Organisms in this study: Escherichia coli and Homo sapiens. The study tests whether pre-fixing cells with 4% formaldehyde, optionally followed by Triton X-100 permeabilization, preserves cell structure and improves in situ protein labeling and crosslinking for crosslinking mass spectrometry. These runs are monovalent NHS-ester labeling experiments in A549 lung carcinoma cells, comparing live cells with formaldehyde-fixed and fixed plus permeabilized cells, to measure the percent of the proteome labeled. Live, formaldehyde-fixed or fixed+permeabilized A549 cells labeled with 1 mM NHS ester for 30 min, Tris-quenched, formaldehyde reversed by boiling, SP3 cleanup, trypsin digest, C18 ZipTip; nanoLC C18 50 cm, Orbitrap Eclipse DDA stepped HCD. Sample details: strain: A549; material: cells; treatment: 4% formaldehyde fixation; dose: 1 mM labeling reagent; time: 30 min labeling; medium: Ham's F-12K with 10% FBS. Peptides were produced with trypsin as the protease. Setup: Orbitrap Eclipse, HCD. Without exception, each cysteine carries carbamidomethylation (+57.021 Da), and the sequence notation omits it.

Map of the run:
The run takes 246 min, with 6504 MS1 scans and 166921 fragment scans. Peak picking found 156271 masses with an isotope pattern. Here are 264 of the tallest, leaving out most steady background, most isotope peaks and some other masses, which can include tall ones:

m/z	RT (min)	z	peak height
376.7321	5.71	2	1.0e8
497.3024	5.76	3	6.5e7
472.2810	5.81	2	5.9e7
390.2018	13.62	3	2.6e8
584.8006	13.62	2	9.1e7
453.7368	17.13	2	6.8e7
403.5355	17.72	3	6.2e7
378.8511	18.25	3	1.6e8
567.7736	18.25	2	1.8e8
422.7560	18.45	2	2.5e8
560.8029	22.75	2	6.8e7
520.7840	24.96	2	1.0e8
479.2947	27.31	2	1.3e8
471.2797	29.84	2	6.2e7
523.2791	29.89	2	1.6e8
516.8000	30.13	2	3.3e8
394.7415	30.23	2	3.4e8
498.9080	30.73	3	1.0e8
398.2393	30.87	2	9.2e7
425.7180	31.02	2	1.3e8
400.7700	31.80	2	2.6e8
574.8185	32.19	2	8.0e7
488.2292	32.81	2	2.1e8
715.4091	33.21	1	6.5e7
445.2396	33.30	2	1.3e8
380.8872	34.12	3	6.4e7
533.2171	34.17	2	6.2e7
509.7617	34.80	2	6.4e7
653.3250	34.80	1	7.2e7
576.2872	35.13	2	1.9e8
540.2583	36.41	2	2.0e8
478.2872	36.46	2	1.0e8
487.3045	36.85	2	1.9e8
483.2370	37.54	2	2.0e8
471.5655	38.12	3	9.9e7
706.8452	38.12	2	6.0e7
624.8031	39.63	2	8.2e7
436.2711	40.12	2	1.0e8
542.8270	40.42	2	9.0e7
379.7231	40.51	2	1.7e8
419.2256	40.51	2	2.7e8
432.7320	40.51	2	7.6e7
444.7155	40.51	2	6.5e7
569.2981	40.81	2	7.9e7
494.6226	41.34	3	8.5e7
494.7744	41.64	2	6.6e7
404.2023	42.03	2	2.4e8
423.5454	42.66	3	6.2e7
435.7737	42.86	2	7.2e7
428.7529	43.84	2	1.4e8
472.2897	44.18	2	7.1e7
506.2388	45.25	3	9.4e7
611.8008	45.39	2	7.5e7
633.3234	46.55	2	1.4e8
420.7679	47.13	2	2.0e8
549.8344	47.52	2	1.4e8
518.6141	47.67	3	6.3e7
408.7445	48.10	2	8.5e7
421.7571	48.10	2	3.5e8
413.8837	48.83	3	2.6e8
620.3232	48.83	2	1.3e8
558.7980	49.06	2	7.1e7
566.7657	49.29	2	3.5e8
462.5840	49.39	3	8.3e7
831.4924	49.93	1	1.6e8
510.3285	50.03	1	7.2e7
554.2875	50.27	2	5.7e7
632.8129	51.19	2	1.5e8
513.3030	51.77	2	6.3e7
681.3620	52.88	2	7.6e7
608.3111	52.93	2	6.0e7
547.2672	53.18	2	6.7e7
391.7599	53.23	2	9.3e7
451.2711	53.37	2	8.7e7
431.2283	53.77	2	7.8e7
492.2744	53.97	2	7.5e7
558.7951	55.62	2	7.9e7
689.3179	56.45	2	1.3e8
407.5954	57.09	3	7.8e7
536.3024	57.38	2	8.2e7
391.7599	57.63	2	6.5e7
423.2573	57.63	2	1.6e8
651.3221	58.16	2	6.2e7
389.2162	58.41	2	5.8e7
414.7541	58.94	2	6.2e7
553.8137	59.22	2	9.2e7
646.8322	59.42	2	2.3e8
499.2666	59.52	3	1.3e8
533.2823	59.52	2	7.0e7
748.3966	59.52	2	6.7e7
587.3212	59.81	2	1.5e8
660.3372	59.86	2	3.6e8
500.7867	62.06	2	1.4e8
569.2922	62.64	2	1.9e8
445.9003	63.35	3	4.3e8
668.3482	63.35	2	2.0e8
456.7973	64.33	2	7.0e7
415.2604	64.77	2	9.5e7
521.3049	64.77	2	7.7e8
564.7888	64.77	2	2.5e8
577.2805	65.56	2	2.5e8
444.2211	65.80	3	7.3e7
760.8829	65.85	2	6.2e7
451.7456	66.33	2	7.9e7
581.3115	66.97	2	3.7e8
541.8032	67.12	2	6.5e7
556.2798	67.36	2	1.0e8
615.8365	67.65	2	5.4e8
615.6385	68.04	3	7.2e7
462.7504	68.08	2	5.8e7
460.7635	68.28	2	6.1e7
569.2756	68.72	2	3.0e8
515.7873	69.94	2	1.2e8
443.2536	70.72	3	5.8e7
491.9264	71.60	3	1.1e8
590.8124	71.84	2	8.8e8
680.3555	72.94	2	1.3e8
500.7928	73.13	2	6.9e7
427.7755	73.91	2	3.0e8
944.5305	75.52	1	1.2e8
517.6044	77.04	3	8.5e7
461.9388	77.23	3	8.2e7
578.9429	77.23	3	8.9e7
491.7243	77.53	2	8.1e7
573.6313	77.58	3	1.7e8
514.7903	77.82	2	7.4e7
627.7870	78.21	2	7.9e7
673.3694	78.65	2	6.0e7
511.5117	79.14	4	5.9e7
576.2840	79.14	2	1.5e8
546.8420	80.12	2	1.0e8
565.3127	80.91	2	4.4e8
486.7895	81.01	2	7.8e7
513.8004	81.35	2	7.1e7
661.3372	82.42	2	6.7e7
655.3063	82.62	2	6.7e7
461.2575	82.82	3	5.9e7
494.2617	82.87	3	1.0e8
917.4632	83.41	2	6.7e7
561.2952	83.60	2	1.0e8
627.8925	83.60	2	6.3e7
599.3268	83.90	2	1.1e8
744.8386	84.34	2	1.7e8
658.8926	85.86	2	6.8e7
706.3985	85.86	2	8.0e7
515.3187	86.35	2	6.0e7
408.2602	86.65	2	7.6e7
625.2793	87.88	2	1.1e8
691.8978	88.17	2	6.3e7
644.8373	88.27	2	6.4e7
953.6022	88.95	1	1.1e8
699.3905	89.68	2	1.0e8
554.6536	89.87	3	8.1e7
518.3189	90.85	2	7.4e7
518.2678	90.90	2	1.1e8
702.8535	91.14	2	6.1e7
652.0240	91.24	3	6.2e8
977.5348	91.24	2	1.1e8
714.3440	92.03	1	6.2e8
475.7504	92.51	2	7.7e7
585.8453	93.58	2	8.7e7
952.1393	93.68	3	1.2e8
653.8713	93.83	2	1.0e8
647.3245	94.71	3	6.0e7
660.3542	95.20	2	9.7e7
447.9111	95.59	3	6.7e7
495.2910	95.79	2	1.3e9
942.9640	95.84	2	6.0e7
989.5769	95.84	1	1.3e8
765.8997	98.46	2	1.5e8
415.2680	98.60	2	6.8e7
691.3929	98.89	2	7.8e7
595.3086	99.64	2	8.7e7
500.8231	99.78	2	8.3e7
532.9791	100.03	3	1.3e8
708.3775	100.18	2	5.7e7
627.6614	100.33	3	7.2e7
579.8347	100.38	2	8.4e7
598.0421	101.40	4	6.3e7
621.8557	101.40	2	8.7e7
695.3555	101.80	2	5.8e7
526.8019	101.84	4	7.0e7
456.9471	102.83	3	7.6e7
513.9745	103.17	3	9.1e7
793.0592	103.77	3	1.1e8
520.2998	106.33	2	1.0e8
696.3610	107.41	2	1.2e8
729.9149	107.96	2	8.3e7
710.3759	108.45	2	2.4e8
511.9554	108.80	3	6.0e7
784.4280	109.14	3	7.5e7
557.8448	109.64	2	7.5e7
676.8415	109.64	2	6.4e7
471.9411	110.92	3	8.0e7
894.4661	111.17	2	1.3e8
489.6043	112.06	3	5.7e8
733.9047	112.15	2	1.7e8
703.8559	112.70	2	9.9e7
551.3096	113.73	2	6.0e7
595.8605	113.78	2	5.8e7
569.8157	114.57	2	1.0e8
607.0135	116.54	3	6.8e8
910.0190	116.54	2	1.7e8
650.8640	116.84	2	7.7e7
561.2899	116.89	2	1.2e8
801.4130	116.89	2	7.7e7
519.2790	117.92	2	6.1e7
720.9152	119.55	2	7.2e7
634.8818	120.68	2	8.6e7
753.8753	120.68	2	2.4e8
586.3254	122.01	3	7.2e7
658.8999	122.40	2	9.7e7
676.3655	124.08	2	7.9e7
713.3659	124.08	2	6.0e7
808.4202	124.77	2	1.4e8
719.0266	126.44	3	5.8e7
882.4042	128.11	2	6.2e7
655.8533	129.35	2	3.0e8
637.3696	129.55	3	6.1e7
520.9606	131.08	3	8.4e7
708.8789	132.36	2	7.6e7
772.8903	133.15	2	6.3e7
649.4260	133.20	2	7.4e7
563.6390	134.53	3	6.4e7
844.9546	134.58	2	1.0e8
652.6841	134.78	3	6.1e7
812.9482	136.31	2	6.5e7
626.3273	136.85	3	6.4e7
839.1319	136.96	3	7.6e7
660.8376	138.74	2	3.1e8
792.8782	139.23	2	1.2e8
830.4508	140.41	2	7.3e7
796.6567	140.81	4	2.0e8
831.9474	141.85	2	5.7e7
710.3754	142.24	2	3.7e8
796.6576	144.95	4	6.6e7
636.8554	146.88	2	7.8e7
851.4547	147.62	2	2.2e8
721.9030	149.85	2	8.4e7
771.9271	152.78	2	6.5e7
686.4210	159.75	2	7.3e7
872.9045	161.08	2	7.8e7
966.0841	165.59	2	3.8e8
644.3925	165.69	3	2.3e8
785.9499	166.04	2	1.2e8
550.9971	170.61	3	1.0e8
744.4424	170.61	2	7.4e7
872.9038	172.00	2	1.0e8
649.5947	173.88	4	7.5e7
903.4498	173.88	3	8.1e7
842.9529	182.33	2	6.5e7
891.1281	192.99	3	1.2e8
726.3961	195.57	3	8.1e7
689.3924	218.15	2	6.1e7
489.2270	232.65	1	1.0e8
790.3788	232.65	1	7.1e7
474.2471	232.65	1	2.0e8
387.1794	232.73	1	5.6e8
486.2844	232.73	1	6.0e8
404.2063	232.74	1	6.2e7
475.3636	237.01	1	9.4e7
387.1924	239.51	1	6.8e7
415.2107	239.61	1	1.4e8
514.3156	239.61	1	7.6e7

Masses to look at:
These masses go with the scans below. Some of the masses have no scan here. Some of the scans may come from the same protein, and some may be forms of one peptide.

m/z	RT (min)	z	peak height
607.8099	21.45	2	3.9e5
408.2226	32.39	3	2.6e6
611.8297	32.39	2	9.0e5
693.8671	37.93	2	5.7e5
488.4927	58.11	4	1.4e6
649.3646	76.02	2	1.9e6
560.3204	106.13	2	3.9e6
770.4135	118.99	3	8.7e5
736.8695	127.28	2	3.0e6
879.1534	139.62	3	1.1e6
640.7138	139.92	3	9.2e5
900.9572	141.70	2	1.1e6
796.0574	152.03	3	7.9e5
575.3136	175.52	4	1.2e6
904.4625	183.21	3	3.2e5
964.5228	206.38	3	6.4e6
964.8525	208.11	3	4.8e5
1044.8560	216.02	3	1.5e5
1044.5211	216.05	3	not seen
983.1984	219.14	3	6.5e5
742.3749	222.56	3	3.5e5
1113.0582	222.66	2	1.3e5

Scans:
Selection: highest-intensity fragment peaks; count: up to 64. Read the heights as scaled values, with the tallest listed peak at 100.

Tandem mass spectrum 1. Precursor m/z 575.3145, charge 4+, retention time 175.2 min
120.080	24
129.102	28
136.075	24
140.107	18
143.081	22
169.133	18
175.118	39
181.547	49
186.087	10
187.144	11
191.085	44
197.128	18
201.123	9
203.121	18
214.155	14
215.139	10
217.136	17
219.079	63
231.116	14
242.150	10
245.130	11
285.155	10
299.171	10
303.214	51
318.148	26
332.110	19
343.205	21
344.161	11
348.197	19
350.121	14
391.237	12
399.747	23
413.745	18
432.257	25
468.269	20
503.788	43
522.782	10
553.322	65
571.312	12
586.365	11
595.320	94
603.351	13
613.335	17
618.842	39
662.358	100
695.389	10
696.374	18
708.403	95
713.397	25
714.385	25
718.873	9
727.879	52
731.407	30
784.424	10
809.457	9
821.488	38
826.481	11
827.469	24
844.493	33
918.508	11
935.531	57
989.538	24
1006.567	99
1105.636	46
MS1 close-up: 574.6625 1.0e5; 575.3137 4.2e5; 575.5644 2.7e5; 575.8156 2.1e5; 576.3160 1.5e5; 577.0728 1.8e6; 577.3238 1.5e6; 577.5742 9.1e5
Peptide call: QIKPYTLMSMVANLLYEKR (secure, 99%)
Protein: Proteasome subunit beta type-3 (PSMB3, P49720)
Peak annotations: 136.08 immonium Y | 175.12 y1 | 186.09 int(AN) | 187.14 int(TL-CO) | 191.09 int(MS-CO) | 197.13 int(TL-H2O) | 203.12 int(MV-CO) | 214.16 a2 | 215.14 int(TL) | 217.14 int(LM-CO) | 219.08 int(MS) | 231.12 int(MV) | 242.15 b2 | 245.13 int(LM) | 285.16 int(VAN) | 299.17 int(ANL) | 303.21 y2 | 318.15 int(SMV) | 332.11 int(MSM-H2O) | 350.12 int(MSM) | 413.75 b7-H2O++ | 432.26 y3 | 468.27 y7++ | 503.79 y8++ | 522.78 b9-H2O++ | 553.32 y9++ | 595.32 y4 | 613.34 b5-NH3 | 618.84 y10++ | 662.36 y11++ | 708.40 y5 | 713.40 b6-H2O | 714.39 b6-NH3 | 718.87 y12-H2O++ | 727.88 y12++ | 731.41 b6 | 784.42 y13++ | 821.49 y6 | 826.48 b7-H2O | 827.47 b7-NH3 | 844.49 b7 | 918.51 y7-NH3 | 935.53 y7 | 989.54 y8-NH3 | 1006.57 y8 | 1105.64 y9

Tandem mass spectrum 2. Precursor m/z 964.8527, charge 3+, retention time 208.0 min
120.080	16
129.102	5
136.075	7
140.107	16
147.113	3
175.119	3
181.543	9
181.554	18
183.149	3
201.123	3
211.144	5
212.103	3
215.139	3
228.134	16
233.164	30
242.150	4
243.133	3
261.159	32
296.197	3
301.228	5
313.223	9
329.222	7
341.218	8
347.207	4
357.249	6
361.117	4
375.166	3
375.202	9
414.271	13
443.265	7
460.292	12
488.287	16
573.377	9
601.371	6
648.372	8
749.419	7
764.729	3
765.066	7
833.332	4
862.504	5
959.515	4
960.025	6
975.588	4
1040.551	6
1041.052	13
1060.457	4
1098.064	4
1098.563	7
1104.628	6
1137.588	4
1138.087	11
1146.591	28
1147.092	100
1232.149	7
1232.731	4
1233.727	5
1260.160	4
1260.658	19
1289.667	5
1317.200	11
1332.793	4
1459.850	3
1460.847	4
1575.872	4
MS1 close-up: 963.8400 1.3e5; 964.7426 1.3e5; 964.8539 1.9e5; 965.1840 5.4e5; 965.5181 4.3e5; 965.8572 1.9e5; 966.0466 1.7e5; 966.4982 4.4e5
Peptide call: LFIGGLPNYLN(+0.98)DDQVKELLTSFGPLK (uncertain, 40%) or LFIGGLPN(+0.98)YLNDDQVKELLTSFGPLK (outside chance, 35%) or LFIGGLPNYLNDDQ(+0.98)VKELLTSFGPLK (outside chance, 20%)
Positional isomers that this scan does not fully resolve.
Protein: Splicing factor U2AF 65 kDa subunit (U2AF2, P26368)
Peak annotations for the first candidate: 120.08 immonium F | 129.10 y1-H2O | 136.08 immonium Y | 147.11 y1 | 183.15 int(LP-CO) | 211.14 int(LP) | 212.10 int(PN) | 215.14 int(LT) | 228.13 int(QV) | 233.16 a2 | 243.13 int(EL) | 261.16 b2 | 341.22 int(IGGL) | 357.25 y3 | 375.17 int(PNY) | 375.20 int(FIGG) | 414.27 y4 | 460.29 a5 | 488.29 b5 | 573.38 a6 | 601.37 b6 | 648.37 y6 | 749.42 y7 | 862.50 y8 | 959.52 y17++ | 960.03 y17++ isotope | 975.59 y9 | 1041.05 y18++ | 1098.06 y19++ | 1098.56 y19++ isotope | 1104.63 y10 | 1137.59 y20-H2O++ | 1138.09 y20-NH3++ | 1146.59 y20++ | 1232.73 y11 | 1233.73 y11 isotope | 1260.16 y23++ | 1459.85 y13 | 1460.85 y13 isotope

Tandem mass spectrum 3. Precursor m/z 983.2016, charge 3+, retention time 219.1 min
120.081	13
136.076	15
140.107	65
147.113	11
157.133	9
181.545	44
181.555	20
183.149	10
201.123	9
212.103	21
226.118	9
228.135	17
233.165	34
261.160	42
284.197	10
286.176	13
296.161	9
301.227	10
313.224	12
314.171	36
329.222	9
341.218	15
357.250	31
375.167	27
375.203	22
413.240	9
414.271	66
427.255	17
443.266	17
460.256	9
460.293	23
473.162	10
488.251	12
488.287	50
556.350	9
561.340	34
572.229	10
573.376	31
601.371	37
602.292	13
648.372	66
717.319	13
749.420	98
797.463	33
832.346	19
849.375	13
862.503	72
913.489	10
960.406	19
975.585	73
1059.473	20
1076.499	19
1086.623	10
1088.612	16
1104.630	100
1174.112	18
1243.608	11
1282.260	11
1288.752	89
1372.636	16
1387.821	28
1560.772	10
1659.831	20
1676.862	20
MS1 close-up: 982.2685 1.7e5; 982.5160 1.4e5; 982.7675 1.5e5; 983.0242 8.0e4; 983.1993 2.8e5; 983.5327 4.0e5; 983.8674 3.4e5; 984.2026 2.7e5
Peptide call: LFIGGLPNYLNDDQVK(+56.03)ELLTSFGPLK (probable, 90%)
Protein: Splicing factor U2AF 65 kDa subunit (U2AF2, P26368)
Peak annotations: 120.08 immonium F | 136.08 immonium Y | 147.11 y1 | 212.10 int(PN) | 228.14 int(LN) | 233.17 a2 | 261.16 b2 | 284.20 int(VK(+56.03)) | 286.18 int(K(+56.03)E-CO) | 296.16 int(K(+56.03)E-H2O) | 314.17 int(K(+56.03)E) | 341.22 int(IGGL) | 357.25 y3 | 375.17 int(PNY) | 375.20 int(FIGG) | 413.24 int(VK(+56.03)E) | 414.27 y4 | 427.26 int(K(+56.03)EL) | 460.29 a5 | 473.16 int(NDDQ) | 488.25 int(LPNY) | 488.29 b5 | 561.34 y5 | 573.38 a6 | 601.37 b6 | 602.29 int(PNYLN) | 648.37 y6 | 717.32 int(PNYLND) | 749.42 y7 | 862.50 y8 | 975.59 y9 | 1086.62 y10-H2O | 1088.61 b10 | 1104.63 y10 | 1174.11 y20++ | 1288.75 y11 | 1387.82 y12 | 1560.77 b14 | 1659.83 b15

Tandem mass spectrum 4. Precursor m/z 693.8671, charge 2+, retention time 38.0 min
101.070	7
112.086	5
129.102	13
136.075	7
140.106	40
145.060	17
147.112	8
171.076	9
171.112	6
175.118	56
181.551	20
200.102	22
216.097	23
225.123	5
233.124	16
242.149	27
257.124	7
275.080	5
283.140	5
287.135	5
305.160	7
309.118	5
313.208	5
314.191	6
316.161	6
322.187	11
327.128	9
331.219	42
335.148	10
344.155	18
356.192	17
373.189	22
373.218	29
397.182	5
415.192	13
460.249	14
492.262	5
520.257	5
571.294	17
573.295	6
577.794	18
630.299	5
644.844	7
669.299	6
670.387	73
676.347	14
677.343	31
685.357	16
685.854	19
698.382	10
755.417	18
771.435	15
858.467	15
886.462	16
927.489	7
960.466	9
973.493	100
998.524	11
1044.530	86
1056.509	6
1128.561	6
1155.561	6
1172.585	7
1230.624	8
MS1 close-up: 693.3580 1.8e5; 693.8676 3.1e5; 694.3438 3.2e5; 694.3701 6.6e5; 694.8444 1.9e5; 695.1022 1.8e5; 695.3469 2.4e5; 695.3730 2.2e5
Peptide call: GK(+56.03)NCVAIAADRR (uncertain, 40%)
Protein: Proteasome subunit beta type-3 (PSMB3, P49720), if the peptide is right
Peak annotations: 112.09 immonium R-NH3 | 175.12 y1 | 225.12 b2-NH3 | 242.15 b2 | 313.21 y2-H2O | 314.19 y2-NH3 | 331.22 y2 | 356.19 b3 | 571.29 y5-NH3 | 573.30 y10++ | 669.30 b6-NH3 | 685.36 precursor-NH3++ | 685.85 precursor-NH3++ isotope | 755.42 y7-NH3 | 1056.51 b10 | 1128.56 y10-NH3

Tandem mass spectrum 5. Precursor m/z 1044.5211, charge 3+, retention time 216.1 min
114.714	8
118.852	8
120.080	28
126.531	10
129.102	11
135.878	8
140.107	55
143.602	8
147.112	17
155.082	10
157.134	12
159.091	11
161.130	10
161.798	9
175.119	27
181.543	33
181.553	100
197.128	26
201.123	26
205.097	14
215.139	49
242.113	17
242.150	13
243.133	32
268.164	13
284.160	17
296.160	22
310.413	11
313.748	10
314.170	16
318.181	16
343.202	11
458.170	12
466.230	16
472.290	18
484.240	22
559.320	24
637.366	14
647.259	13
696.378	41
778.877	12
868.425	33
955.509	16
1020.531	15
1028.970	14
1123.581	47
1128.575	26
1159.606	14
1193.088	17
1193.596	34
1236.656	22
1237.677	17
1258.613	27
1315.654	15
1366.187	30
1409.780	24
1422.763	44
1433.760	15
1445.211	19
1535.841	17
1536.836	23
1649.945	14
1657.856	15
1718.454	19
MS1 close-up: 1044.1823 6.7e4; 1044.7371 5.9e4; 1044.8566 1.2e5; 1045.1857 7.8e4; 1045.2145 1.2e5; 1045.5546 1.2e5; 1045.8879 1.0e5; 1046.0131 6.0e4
Peptide call: EIASTLMESEMMEILSVLAK(+56.03)GDHSPVTR with an M+1 precursor (probable, 90%)
Protein: Protein unc-45 homolog A (UNC45A, Q9H3U1)
Peak annotations: 175.12 y1 | 215.14 a2 | 243.13 b2 | 284.16 int(SPV) | 296.16 b3-H2O | 314.17 b3 | 472.29 y4 | 484.24 b5-H2O | 559.32 y5 | 696.38 y6 | 868.43 y8 | 1020.53 y18++ | 1123.58 y10 | 1128.58 y20++ | 1193.09 y21++ | 1193.60 y21++ isotope | 1236.66 y11 | 1258.61 y22++ | 1422.76 y13 | 1535.84 y14 | 1536.84 y14 isotope

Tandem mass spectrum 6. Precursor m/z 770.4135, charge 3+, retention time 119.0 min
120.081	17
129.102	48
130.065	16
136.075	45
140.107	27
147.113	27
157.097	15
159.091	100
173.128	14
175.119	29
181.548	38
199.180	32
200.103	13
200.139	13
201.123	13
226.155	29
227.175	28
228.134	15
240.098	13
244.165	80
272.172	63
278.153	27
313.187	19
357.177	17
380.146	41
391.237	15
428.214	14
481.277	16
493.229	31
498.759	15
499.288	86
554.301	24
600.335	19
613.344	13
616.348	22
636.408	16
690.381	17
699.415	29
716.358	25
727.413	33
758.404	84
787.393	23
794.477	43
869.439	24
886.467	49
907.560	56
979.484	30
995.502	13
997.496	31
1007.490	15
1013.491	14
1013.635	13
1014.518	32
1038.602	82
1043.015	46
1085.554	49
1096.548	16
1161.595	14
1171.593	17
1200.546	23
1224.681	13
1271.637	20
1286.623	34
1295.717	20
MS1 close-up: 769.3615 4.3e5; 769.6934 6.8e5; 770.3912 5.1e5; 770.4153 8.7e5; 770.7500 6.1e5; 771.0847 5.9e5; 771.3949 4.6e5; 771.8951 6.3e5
Peptide call: SPKPLLTGLMWAQQGTTPGTPK (secure, 99%)
Protein: Mannosyl-oligosaccharide glucosidase (MOGS, Q13724)
Peak annotations: 129.10 y1-H2O | 147.11 y1 | 157.10 b3++ | 159.09 immonium W | 199.18 int(LL-CO) | 200.10 int(AQ) | 226.16 y2-H2O | 227.18 int(LL) | 244.17 y2 | 313.19 b3 | 357.18 int(GTTP) | 481.28 y5-H2O | 498.76 y10-H2O++ | 499.29 y5 | 600.34 y6 | 636.41 b6 | 758.40 y8 | 794.48 b8 | 869.44 y9-NH3 | 886.47 y9 | 907.56 b9 | 997.50 y10-NH3 | 1014.52 y10 | 1038.60 b10 | 1085.55 y11 | 1224.68 b11 | 1271.64 y12 | 1295.72 b12

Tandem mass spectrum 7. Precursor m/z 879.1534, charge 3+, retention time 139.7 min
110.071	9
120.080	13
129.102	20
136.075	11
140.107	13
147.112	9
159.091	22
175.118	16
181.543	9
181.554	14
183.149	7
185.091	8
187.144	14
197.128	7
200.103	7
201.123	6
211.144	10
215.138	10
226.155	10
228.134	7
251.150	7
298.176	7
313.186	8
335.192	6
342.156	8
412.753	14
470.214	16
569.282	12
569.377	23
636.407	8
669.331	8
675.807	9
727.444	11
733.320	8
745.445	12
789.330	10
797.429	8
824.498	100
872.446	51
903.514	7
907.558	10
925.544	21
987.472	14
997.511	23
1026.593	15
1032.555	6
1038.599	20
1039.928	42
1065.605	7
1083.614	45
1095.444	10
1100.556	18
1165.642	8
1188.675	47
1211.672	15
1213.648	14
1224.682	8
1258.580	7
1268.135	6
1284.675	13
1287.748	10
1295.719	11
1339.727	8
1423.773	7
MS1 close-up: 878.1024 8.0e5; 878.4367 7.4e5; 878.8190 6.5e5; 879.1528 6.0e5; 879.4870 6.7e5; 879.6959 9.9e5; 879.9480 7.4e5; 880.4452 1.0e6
Peptide call: SPKPLLTGLMWAQQGTTPGTPK(+56.03)LR with an M+1 precursor (probable, 90%)
Protein: Mannosyl-oligosaccharide glucosidase (MOGS, Q13724)
Peak annotations: 159.09 immonium W | 175.12 y1 | 183.15 int(PL-CO) | 185.09 b2 | 187.14 int(LT-CO) | 197.13 int(LT-H2O) | 200.10 int(AQ) | 211.14 int(PL) | 215.14 int(LT) | 226.16 int(PK) | 313.19 b3 | 412.75 y7++ | 569.38 y4 | 636.41 b6 | 727.44 y6 | 824.50 y7 | 907.56 b9 | 925.54 y8 | 1026.59 y9 | 1038.60 b10 | 1065.61 y10-H2O | 1083.61 y10 | 1211.67 y11 | 1224.68 b11 | 1295.72 b12 | 1339.73 y12 | 1423.77 b13

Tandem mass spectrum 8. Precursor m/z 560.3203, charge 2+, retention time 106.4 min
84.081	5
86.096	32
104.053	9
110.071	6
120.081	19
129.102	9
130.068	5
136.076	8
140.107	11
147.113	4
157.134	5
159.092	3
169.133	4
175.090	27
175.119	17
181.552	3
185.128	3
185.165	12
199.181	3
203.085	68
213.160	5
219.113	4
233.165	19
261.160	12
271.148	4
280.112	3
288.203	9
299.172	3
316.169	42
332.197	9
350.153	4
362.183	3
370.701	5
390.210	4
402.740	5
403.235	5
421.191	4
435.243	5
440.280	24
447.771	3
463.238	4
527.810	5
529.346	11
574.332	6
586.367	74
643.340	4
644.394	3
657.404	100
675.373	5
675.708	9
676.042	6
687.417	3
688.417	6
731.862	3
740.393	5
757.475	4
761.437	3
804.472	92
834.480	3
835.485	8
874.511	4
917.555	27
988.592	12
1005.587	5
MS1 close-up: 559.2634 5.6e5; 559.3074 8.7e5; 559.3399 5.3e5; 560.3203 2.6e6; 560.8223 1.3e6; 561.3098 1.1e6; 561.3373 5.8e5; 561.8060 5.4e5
Peptide call: MALFAGGK(+56.03)LR (probable, 90%)
Protein: Transmembrane emp24 domain-containing protein 4 (TMED4, Q7Z7H5)
Peak annotations: 86.10 immonium L/I | 104.05 immonium M | 120.08 immonium F | 157.13 int(AL-CO) | 175.09 a2 | 175.12 y1 | 185.13 int(AL) | 203.09 b2 | 219.11 int(FA) | 233.17 int(LF-CO) | 261.16 int(LF) | 288.20 y2 | 299.17 int(GGK(+56.03)) | 316.17 b3 | 332.20 int(ALF) | 402.74 y7++ | 403.24 int(ALFA) | 435.24 a4 | 463.24 b4 | 529.35 y4 | 586.37 y5 | 657.40 y6 | 804.47 y7 | 917.56 y8 | 988.59 y9

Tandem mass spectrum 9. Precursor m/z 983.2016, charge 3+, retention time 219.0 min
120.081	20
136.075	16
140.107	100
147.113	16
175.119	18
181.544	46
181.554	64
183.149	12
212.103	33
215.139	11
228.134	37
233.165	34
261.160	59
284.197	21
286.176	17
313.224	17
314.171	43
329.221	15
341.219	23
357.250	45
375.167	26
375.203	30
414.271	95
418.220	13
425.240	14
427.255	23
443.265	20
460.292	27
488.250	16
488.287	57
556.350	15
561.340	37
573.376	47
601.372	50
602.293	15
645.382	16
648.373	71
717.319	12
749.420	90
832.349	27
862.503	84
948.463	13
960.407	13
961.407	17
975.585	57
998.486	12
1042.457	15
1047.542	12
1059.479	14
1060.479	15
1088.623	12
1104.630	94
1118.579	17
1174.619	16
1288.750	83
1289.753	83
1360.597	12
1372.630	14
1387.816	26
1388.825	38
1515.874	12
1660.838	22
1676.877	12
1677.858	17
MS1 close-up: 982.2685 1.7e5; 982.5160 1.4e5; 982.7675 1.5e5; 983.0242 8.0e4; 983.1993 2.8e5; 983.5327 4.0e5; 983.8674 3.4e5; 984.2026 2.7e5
The same precursor as scan 3 and at about the same time. Shared peaks include that scan's y5, y6, y7, y8, y9, y10, y11 and y12.
Peptide call: LFIGGLPNYLNDDQVK(+56.03)ELLTSFGPLK (probable, 90%)
Protein: Splicing factor U2AF 65 kDa subunit (U2AF2, P26368)
Peak annotations: 120.08 immonium F | 136.08 immonium Y | 147.11 y1 | 212.10 int(PN) | 215.14 int(LT) | 228.13 int(LN) | 233.17 a2 | 261.16 b2 | 284.20 int(VK(+56.03)) | 286.18 int(K(+56.03)E-CO) | 314.17 int(K(+56.03)E) | 341.22 int(IGGL) | 357.25 y3 | 375.17 int(PNY) | 375.20 int(FIGG) | 414.27 y4 | 427.26 int(K(+56.03)EL) | 460.29 a5 | 488.25 int(LPNY) | 488.29 b5 | 561.34 y5 | 573.38 a6 | 601.37 b6 | 602.29 int(PNYLN) | 648.37 y6 | 717.32 int(PNYLND) | 749.42 y7 | 862.50 y8 | 975.59 y9 | 1088.62 b10 | 1104.63 y10 | 1288.75 y11 | 1289.75 y11 isotope | 1387.82 y12 | 1388.83 y12 isotope | 1515.87 y13

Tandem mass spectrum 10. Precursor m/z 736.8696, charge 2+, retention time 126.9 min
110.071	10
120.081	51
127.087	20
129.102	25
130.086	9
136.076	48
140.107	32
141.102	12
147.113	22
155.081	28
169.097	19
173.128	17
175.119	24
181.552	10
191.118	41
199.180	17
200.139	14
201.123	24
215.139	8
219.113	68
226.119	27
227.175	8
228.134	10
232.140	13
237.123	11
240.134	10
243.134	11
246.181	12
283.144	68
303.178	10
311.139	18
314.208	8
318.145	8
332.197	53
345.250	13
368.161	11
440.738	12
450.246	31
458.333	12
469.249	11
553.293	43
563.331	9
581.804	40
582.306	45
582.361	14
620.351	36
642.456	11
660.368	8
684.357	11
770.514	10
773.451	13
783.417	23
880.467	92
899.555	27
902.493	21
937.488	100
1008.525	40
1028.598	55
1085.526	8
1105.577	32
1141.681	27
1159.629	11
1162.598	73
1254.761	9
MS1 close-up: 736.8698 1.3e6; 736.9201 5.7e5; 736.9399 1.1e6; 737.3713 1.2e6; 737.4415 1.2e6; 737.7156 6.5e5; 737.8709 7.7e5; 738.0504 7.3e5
Peptide call: FYGPAGPYGIFAGR (secure, 99%)
Protein: Membrane-associated progesterone receptor component 2 (PGRMC2, O15173)
Peak annotations: 120.08 immonium F | 127.09 int(GP-CO) | 136.08 immonium Y | 141.10 int(PA-CO) | 155.08 int(GP) | 169.10 int(PA) | 175.12 y1 | 191.12 int(FA-CO) | 219.11 int(FA) | 226.12 int(GPA) | 232.14 y2 | 283.14 a2 | 303.18 y3 | 311.14 b2 | 318.15 int(YGP) | 332.20 int(IFA) | 368.16 b3 | 440.74 y8++ | 450.25 y4 | 469.25 y9++ | 553.29 y11++ | 563.33 y5 | 581.80 y12++ | 582.31 y12++ isotope | 620.35 y6 | 783.42 y7 | 880.47 y8 | 937.49 y9 | 1008.53 y10 | 1105.58 y11 | 1162.60 y12

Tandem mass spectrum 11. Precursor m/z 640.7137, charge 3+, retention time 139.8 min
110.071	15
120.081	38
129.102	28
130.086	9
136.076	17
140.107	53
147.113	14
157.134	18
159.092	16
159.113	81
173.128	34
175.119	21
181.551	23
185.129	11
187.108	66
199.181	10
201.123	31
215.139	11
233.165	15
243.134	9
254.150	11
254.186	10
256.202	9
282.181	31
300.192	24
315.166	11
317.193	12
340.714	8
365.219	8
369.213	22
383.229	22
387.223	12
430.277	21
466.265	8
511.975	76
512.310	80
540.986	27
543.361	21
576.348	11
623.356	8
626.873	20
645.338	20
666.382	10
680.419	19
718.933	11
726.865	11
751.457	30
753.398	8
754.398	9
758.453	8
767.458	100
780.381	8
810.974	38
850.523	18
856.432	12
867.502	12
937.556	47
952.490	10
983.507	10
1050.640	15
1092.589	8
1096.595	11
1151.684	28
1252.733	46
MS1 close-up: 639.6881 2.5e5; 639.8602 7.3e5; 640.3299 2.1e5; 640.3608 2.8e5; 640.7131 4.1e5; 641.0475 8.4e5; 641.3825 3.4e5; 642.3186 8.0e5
Peptide call: SVLSPK(+56.03)TTISVAHLLAAR (probable, 90%)
Protein: Protein FAM98A (FAM98A, Q8NCA5)
Peak annotations: 110.07 immonium H | 157.13 int(LA-CO) | 159.11 a2 | 173.13 int(LS-CO) | 175.12 y1 | 185.13 int(LA) | 187.11 b2 | 201.12 int(LS) | 215.14 int(TI) | 282.18 b3-H2O | 300.19 b3 | 317.19 y3 | 340.71 y6++ | 365.22 int(PK(+56.03)T-H2O) | 369.21 b4-H2O | 383.23 int(PK(+56.03)T) | 387.22 b4 | 430.28 y4 | 466.27 b5-H2O | 540.99 y15+++ | 543.36 y5 | 576.35 y11++ | 626.87 y12++ | 680.42 y6 | 718.93 y13++ | 751.46 y7 | 758.45 y14-H2O++ | 767.46 y14++ | 810.97 y15++ | 850.52 y8 | 937.56 y9 | 1050.64 y10 | 1151.68 y11 | 1252.73 y12

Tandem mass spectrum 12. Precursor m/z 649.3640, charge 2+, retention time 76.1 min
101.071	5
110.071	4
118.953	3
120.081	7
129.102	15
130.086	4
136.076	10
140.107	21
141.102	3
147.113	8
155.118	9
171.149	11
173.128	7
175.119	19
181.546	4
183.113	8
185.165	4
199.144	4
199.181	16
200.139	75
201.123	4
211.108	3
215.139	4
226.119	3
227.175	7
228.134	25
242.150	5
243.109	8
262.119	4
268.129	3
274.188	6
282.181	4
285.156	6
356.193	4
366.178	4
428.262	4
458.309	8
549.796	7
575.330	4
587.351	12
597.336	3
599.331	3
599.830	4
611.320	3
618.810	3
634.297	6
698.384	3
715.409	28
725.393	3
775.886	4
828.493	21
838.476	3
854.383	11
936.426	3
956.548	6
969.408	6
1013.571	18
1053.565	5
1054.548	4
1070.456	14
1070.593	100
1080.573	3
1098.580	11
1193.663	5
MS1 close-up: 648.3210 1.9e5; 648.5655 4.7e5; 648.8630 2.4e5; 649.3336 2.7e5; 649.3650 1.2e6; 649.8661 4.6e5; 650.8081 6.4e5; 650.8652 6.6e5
Peptide call: NIGGQIQEK(+56.03)VR (probable, 90%)
Protein: Protein unc-45 homolog A (UNC45A, Q9H3U1)
Peak annotations: 101.07 immonium Q | 175.12 y1 | 200.14 a2 | 211.11 b2-NH3 | 228.13 b2 | 242.15 int(QI) | 243.11 int(GGQ) | 268.13 b3-NH3 | 274.19 y2 | 285.16 b3 | 356.19 int(IGGQ) | 458.31 y3 | 587.35 y4 | 698.38 y5-NH3 | 715.41 y5 | 828.49 y6 | 956.55 y7 | 1013.57 y8 | 1053.57 y9-NH3 | 1070.59 y9

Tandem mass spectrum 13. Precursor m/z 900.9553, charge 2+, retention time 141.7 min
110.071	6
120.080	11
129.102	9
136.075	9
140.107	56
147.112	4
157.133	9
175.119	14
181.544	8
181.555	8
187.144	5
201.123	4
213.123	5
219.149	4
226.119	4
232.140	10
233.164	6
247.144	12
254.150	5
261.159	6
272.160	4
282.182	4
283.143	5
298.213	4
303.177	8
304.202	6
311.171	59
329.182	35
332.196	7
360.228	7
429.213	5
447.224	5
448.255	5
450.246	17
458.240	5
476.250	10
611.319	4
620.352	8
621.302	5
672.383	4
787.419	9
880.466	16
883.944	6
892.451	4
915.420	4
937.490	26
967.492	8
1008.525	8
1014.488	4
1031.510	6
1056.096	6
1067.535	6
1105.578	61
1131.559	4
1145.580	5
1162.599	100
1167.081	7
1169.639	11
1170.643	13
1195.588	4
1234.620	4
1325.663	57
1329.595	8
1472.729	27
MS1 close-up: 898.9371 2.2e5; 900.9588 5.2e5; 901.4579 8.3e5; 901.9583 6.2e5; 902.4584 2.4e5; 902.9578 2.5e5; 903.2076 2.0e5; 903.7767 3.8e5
Against scan 10, this peptide measures about 328.17 Da heavier. Recurring here: that scan's y3, y4, y6, y8, y9, y10, y11 and y12.
Peptide call: GSK(+56.03)FYGPAGPYGIFAGR (probable, 90%)
Protein: Membrane-associated progesterone receptor component 2 (PGRMC2, O15173)
Peak annotations: 120.08 immonium F | 136.08 immonium Y | 175.12 y1 | 226.12 int(GPA) | 232.14 y2 | 233.16 int(IF-CO) | 254.15 int(SK(+56.03)-H2O) | 261.16 int(IF) | 272.16 int(SK(+56.03)) | 303.18 y3 | 304.20 int(K(+56.03)F-CO) | 311.17 b3-H2O | 329.18 b3 | 332.20 int(K(+56.03)F) | 448.26 a4 | 450.25 y4 | 458.24 b4-H2O | 476.25 b4 | 620.35 y6 | 621.30 b5-H2O | 880.47 y8 | 892.45 precursor-NH3++ | 937.49 y9 | 1008.53 y10 | 1105.58 y11 | 1145.58 y12-NH3 | 1162.60 y12 | 1325.66 y13 | 1472.73 y14

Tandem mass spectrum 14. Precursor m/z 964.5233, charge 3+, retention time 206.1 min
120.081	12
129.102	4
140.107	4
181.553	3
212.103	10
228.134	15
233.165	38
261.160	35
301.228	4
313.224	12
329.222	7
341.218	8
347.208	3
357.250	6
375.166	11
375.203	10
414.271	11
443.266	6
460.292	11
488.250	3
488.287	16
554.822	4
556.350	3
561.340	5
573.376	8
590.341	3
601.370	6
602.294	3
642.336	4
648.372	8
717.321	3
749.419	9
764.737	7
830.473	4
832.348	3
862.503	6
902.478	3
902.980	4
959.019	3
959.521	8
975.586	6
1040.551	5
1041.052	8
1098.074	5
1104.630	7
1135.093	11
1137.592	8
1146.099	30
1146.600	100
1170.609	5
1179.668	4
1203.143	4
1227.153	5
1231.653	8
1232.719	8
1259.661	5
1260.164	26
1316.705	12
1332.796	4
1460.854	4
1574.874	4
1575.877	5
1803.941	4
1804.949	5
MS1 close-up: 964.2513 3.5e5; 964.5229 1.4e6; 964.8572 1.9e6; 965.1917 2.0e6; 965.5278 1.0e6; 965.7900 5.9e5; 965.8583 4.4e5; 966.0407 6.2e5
Compared with scan 3, this peptide measures about 56.03 Da lighter. The peaks in common include that scan's y3, y4, y5, y6, y7, y8, y9 and y10. Moved by the same mass, divided by the ion's charge: scan 3's y11 to 1232.72, y20++ to 1146.10.
Peptide call: LFIGGLPNYLNDDQVKELLTSFGPLK (secure, 99%)
Protein: Splicing factor U2AF 65 kDa subunit (U2AF2, P26368)
Peak annotations: 120.08 immonium F | 129.10 y1-H2O | 212.10 int(PN) | 228.13 int(LN) | 233.17 a2 | 261.16 b2 | 341.22 int(IGGL) | 357.25 y3 | 375.17 int(PNY) | 375.20 int(FIGG) | 414.27 y4 | 460.29 a5 | 488.25 int(LPNY) | 488.29 b5 | 561.34 y5 | 573.38 a6 | 601.37 b6 | 602.29 int(PNYLN) | 648.37 y6 | 717.32 int(PNYLND) | 749.42 y7 | 862.50 y8 | 902.48 y16++ | 902.98 y16++ isotope | 959.02 y17++ | 975.59 y9 | 1040.55 y18++ | 1041.05 y18++ isotope | 1104.63 y10 | 1137.59 y20-NH3++ | 1146.10 y20++ | 1232.72 y11 | 1259.66 y23++ | 1574.87 y14 | 1575.88 y14 isotope | 1803.94 y16 | 1804.95 y16 isotope

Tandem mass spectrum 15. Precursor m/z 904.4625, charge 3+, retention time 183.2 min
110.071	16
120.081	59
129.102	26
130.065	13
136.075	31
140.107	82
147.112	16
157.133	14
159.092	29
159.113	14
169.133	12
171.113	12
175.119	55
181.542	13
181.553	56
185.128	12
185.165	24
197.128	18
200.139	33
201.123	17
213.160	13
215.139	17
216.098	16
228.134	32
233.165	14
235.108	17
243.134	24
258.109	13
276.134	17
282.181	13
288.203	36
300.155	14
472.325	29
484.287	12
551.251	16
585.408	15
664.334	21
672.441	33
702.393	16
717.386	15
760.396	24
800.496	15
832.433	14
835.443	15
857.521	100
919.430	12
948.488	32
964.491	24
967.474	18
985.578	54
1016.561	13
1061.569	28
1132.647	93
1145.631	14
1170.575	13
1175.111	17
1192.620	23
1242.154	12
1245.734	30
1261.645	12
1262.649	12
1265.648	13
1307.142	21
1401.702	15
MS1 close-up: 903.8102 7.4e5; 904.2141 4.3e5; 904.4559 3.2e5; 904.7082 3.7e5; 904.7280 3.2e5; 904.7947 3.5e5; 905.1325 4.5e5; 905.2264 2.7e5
Peptide call: SVDETTQAMAFDGIIFQGQSLK(+56.03)IR (uncertain, 40%)
Protein: Splicing factor U2AF 65 kDa subunit (U2AF2, P26368), if the peptide is right
Peak annotations: 120.08 immonium F | 159.11 a2 | 175.12 y1 | 288.20 y2 | 472.33 y3 | 484.29 y8-H2O++ | 585.41 y4 | 672.44 y5 | 800.50 y6 | 857.52 y7 | 985.58 y8 | 1132.65 y9 | 1245.73 y10

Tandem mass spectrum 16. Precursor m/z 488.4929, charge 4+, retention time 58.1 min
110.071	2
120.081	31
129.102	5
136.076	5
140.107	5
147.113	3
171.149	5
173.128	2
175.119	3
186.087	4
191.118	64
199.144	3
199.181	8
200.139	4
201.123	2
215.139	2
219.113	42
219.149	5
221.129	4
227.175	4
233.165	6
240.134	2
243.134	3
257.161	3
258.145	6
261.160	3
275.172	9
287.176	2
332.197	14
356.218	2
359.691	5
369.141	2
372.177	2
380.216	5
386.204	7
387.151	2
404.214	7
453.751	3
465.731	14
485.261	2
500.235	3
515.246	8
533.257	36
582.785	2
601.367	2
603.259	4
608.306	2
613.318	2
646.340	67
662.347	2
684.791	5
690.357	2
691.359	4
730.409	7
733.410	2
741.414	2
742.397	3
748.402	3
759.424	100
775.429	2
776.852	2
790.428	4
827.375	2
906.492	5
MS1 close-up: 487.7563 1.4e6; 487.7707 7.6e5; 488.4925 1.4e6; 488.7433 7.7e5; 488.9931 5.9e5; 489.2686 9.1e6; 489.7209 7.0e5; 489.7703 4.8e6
Peptide call: VVVTK(+56.03)YCDPDSYHRR (uncertain, 40%)
Protein: Splicing factor U2AF 65 kDa subunit (U2AF2, P26368), if the peptide is right
Peak annotations: 110.07 immonium H | 136.08 immonium Y | 171.15 a2 | 175.12 y1 | 199.14 b2 | 359.69 y5++ | 465.73 y7++ | 603.26 y9++ | 684.79 y10++ | 776.85 y11++ | 827.38 y12++

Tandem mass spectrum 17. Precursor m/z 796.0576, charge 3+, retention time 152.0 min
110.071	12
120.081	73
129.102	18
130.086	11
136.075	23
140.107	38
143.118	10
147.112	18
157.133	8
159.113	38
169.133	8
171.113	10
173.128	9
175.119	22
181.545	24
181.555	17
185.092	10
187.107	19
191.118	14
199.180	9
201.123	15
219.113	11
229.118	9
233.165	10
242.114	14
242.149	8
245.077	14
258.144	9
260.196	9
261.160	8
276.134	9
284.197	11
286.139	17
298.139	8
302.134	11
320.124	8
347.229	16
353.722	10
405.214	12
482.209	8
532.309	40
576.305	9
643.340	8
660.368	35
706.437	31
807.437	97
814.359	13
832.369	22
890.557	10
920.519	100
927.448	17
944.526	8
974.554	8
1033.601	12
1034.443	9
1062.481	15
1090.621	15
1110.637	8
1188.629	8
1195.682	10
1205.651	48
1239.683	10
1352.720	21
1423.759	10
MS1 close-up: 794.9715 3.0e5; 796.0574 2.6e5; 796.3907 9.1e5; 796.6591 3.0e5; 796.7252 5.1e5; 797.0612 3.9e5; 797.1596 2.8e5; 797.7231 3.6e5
Peptide call: SVDETTQAMAFDGIIFQGQSLK (secure, 99%)
Protein: Splicing factor U2AF 65 kDa subunit (U2AF2, P26368)
Peak annotations: 120.08 immonium F | 129.10 y1-H2O | 130.09 y1-NH3 | 143.12 int(GI-CO) | 147.11 y1 | 159.11 a2 | 171.11 int(GI) | 173.13 int(SL-CO) | 187.11 b2 | 191.12 int(AF-CO) | 201.12 int(SL) | 219.11 int(AF) | 233.17 int(IF-CO) | 245.08 int(DE) | 258.14 y5-NH3++ | 260.20 y2 | 261.16 int(IF) | 276.13 int(FQ) | 284.20 int(GII) | 286.14 int(DGI) | 302.13 b3 | 320.12 int(FDG) | 347.23 y3 | 532.31 y5 | 643.34 y6-NH3 | 660.37 y6 | 807.44 y7 | 814.36 b8-H2O | 832.37 b8 | 920.52 y8 | 1033.60 y9 | 1034.44 b10 | 1090.62 y10 | 1188.63 y11-NH3 | 1205.65 y11 | 1352.72 y12 | 1423.76 y13

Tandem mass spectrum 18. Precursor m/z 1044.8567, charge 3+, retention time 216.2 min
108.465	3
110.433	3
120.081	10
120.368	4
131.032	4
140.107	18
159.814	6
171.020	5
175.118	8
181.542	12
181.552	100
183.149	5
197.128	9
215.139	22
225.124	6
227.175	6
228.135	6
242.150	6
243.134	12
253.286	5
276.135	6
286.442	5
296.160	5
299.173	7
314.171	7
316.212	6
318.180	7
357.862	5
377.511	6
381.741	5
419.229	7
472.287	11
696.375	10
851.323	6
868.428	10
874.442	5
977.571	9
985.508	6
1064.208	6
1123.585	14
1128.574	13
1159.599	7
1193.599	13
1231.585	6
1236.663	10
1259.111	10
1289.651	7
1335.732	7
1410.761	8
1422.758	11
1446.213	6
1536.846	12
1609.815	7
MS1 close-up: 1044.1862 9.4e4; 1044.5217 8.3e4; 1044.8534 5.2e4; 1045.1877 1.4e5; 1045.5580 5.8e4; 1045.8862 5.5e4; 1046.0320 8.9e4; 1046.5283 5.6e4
Peptide call: EIASTLMESEMMEILSVLAK(+56.03)GDHSPVTR with an M+2 precursor (uncertain, 40%)
Protein: Protein unc-45 homolog A (UNC45A, Q9H3U1), if the peptide is right
Peak annotations: 175.12 y1 | 215.14 a2 | 225.12 b2-H2O | 228.14 y4-NH3++ | 243.13 b2 | 296.16 b3-H2O | 314.17 b3 | 472.29 y4 | 696.38 y6 | 868.43 y8 | 1123.59 y10 | 1128.57 y20++ | 1236.66 y11 | 1335.73 y12 | 1422.76 y13

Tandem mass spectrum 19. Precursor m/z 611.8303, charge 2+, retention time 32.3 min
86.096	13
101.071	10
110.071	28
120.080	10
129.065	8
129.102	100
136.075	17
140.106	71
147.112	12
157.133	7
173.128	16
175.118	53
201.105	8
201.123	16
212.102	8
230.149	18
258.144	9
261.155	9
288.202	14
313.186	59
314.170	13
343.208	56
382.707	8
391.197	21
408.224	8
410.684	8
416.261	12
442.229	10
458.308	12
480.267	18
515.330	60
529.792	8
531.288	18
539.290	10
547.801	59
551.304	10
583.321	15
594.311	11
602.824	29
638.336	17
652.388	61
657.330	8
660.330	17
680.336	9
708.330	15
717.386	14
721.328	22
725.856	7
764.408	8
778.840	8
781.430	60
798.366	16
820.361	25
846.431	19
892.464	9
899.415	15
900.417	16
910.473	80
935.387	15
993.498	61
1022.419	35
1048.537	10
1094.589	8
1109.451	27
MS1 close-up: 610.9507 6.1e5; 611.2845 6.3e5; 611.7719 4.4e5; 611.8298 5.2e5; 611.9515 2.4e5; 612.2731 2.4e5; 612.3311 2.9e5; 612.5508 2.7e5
Peptide call: GAK(+56.03)EEHGGLIR (probable, 90%)
Protein: Splicing factor U2AF 65 kDa subunit (U2AF2, P26368)
Peak annotations: 86.10 immonium L/I | 101.07 a2 | 110.07 immonium H | 129.07 b2 | 175.12 y1 | 288.20 y2 | 313.19 b3 | 314.17 int(K(+56.03)E) | 382.71 y7-NH3++ | 442.23 b4 | 458.31 y4 | 515.33 y5 | 539.29 y9-NH3++ | 547.80 y9++ | 583.32 y10++ | 602.82 precursor-H2O++ | 652.39 y6 | 680.34 a6 | 708.33 b6 | 764.41 y7-NH3 | 781.43 y7 | 892.46 y8-H2O | 910.47 y8 | 1048.54 b10 | 1094.59 y9

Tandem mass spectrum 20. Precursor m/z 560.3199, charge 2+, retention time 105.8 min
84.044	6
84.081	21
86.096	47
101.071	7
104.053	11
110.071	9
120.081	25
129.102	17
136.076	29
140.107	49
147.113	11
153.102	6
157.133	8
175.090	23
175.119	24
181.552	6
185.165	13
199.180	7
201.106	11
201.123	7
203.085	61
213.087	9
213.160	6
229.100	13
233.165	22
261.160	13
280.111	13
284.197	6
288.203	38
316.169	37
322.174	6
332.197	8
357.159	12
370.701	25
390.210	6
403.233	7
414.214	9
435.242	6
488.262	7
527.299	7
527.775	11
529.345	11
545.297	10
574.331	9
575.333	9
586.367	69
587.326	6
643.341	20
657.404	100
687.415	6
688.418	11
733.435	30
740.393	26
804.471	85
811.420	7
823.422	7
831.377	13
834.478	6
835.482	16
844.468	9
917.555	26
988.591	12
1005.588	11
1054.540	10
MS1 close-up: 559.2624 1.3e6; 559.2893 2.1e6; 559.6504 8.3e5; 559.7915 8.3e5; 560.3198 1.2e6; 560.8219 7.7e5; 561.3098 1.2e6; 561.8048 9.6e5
The same precursor as scan 8. Recurring here: scan 8's y1, y2, y4, y5, y6, y7, y8 and y9.
Peptide call: MALFAGGK(+56.03)LR (probable, 90%)
Protein: Transmembrane emp24 domain-containing protein 4 (TMED4, Q7Z7H5)
Peak annotations: 86.10 immonium L/I | 104.05 immonium M | 120.08 immonium F | 175.09 a2 | 175.12 y1 | 203.09 b2 | 233.17 int(LF-CO) | 261.16 int(LF) | 288.20 y2 | 316.17 b3 | 332.20 int(ALF) | 403.23 int(ALFA) | 529.35 y4 | 586.37 y5 | 657.40 y6 | 804.47 y7 | 917.56 y8 | 988.59 y9

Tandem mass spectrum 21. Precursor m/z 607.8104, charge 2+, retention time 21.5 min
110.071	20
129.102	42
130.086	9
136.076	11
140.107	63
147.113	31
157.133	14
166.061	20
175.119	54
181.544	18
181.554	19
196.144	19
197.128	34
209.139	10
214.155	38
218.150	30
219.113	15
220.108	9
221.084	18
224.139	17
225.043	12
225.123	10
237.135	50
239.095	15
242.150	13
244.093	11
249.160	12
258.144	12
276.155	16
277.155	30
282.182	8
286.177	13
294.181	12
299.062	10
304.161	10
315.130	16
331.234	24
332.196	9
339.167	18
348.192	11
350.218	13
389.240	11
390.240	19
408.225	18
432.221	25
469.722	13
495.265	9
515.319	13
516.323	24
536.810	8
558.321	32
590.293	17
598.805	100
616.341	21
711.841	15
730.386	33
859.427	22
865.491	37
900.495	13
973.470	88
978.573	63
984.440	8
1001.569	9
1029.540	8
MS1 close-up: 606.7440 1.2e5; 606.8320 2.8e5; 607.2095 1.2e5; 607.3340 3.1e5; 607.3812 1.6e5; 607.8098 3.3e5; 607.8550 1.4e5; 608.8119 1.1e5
Peptide call: QLNENK(+56.03)QER (probable, 90%)
Protein: Splicing factor U2AF 65 kDa subunit (U2AF2, P26368)
Peak annotations: 175.12 y1 | 214.16 a2 | 224.14 b2-H2O | 225.12 b2-NH3 | 242.15 b2 | 304.16 y2 | 339.17 b3-NH3 | 432.22 y3 | 598.81 precursor-H2O++ | 616.34 y4 | 730.39 y5 | 859.43 y6 | 973.47 y7

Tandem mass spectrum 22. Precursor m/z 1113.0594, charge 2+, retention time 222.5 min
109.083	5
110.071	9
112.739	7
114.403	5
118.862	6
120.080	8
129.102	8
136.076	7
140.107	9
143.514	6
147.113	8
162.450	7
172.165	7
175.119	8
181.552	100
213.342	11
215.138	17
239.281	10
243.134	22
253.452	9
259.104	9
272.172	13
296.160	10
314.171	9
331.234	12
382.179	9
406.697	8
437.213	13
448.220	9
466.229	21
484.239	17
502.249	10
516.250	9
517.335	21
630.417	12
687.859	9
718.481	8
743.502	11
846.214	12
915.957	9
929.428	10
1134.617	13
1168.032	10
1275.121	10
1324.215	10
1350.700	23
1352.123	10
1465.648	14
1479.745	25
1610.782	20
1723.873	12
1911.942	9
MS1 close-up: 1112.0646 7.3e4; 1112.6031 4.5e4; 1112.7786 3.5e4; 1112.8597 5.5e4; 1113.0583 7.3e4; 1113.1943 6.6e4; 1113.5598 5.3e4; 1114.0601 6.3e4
Peptide call: EIASTLMESEMMEILSVLAK (secure, 99%)
Protein: Protein unc-45 homolog A (UNC45A, Q9H3U1)
Peak annotations: 129.10 y1-H2O | 147.11 y1 | 215.14 a2 | 243.13 b2 | 296.16 b3-H2O | 314.17 b3 | 331.23 y3 | 484.24 b5-H2O | 502.25 b5 | 517.34 y5 | 630.42 y6 | 743.50 y7 | 1134.62 y10 | 1350.70 y12 | 1479.75 y13 | 1610.78 y14 | 1723.87 y15 | 1911.94 y17

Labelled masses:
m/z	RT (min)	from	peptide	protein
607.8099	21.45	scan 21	QLNENK(+56.03)QER	U2AF2
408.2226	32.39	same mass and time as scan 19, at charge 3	GAK(+56.03)EEHGGLIR	U2AF2
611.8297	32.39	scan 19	GAK(+56.03)EEHGGLIR	U2AF2
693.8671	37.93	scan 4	GK(+56.03)NCVAIAADRR (only a guess)	PSMB3, if the peptide is right
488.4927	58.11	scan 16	VVVTK(+56.03)YCDPDSYHRR (only a guess)	U2AF2, if the peptide is right
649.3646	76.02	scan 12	NIGGQIQEK(+56.03)VR	UNC45A
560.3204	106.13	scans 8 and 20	MALFAGGK(+56.03)LR	TMED4
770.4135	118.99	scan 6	SPKPLLTGLMWAQQGTTPGTPK	MOGS
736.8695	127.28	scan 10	FYGPAGPYGIFAGR	PGRMC2
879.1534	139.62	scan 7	SPKPLLTGLMWAQQGTTPGTPK(+56.03)LR with an M+1 precursor	MOGS
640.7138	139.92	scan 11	SVLSPK(+56.03)TTISVAHLLAAR	FAM98A
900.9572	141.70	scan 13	GSK(+56.03)FYGPAGPYGIFAGR	PGRMC2
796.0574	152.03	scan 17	SVDETTQAMAFDGIIFQGQSLK	U2AF2
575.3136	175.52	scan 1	QIKPYTLMSMVANLLYEKR	PSMB3
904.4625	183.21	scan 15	SVDETTQAMAFDGIIFQGQSLK(+56.03)IR (only a guess)	U2AF2, if the peptide is right
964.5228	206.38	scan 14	LFIGGLPNYLNDDQVKELLTSFGPLK	U2AF2
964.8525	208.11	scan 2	LFIGGLPNYLN(+0.98)DDQVKELLTSFGPLK (site uncertain)	U2AF2
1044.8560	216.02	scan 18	EIASTLMESEMMEILSVLAK(+56.03)GDHSPVTR with an M+2 precursor (only a guess)	UNC45A, if the peptide is right
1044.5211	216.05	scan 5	EIASTLMESEMMEILSVLAK(+56.03)GDHSPVTR with an M+1 precursor	UNC45A
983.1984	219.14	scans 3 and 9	LFIGGLPNYLNDDQVK(+56.03)ELLTSFGPLK	U2AF2
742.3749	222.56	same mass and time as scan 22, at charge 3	EIASTLMESEMMEILSVLAK	UNC45A
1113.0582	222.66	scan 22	EIASTLMESEMMEILSVLAK	UNC45A

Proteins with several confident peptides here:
- Scans 2, 3, 9, 14, 17, 19 and 21: 4 peptides of Splicing factor U2AF 65 kDa subunit (U2AF2, P26368). These scans cover residues 10-18, 68-78, 204-225 and 261-286 of its 475 residues. Scans 15 and 16 may belong here too.
- Scans 5, 12 and 22: 3 peptides of Protein unc-45 homolog A (UNC45A, Q9H3U1). These scans cover residues 134-144 and 895-922 of its 944 residues. Scan 18 may belong here too.
- Scans 6 and 7: 2 peptides of Mannosyl-oligosaccharide glucosidase (MOGS, Q13724). These scans cover residues 111-134 of its 837 residues.
- Scans 10 and 13: 2 peptides of Membrane-associated progesterone receptor component 2 (PGRMC2, O15173). These scans cover residues 133-149 of its 223 residues.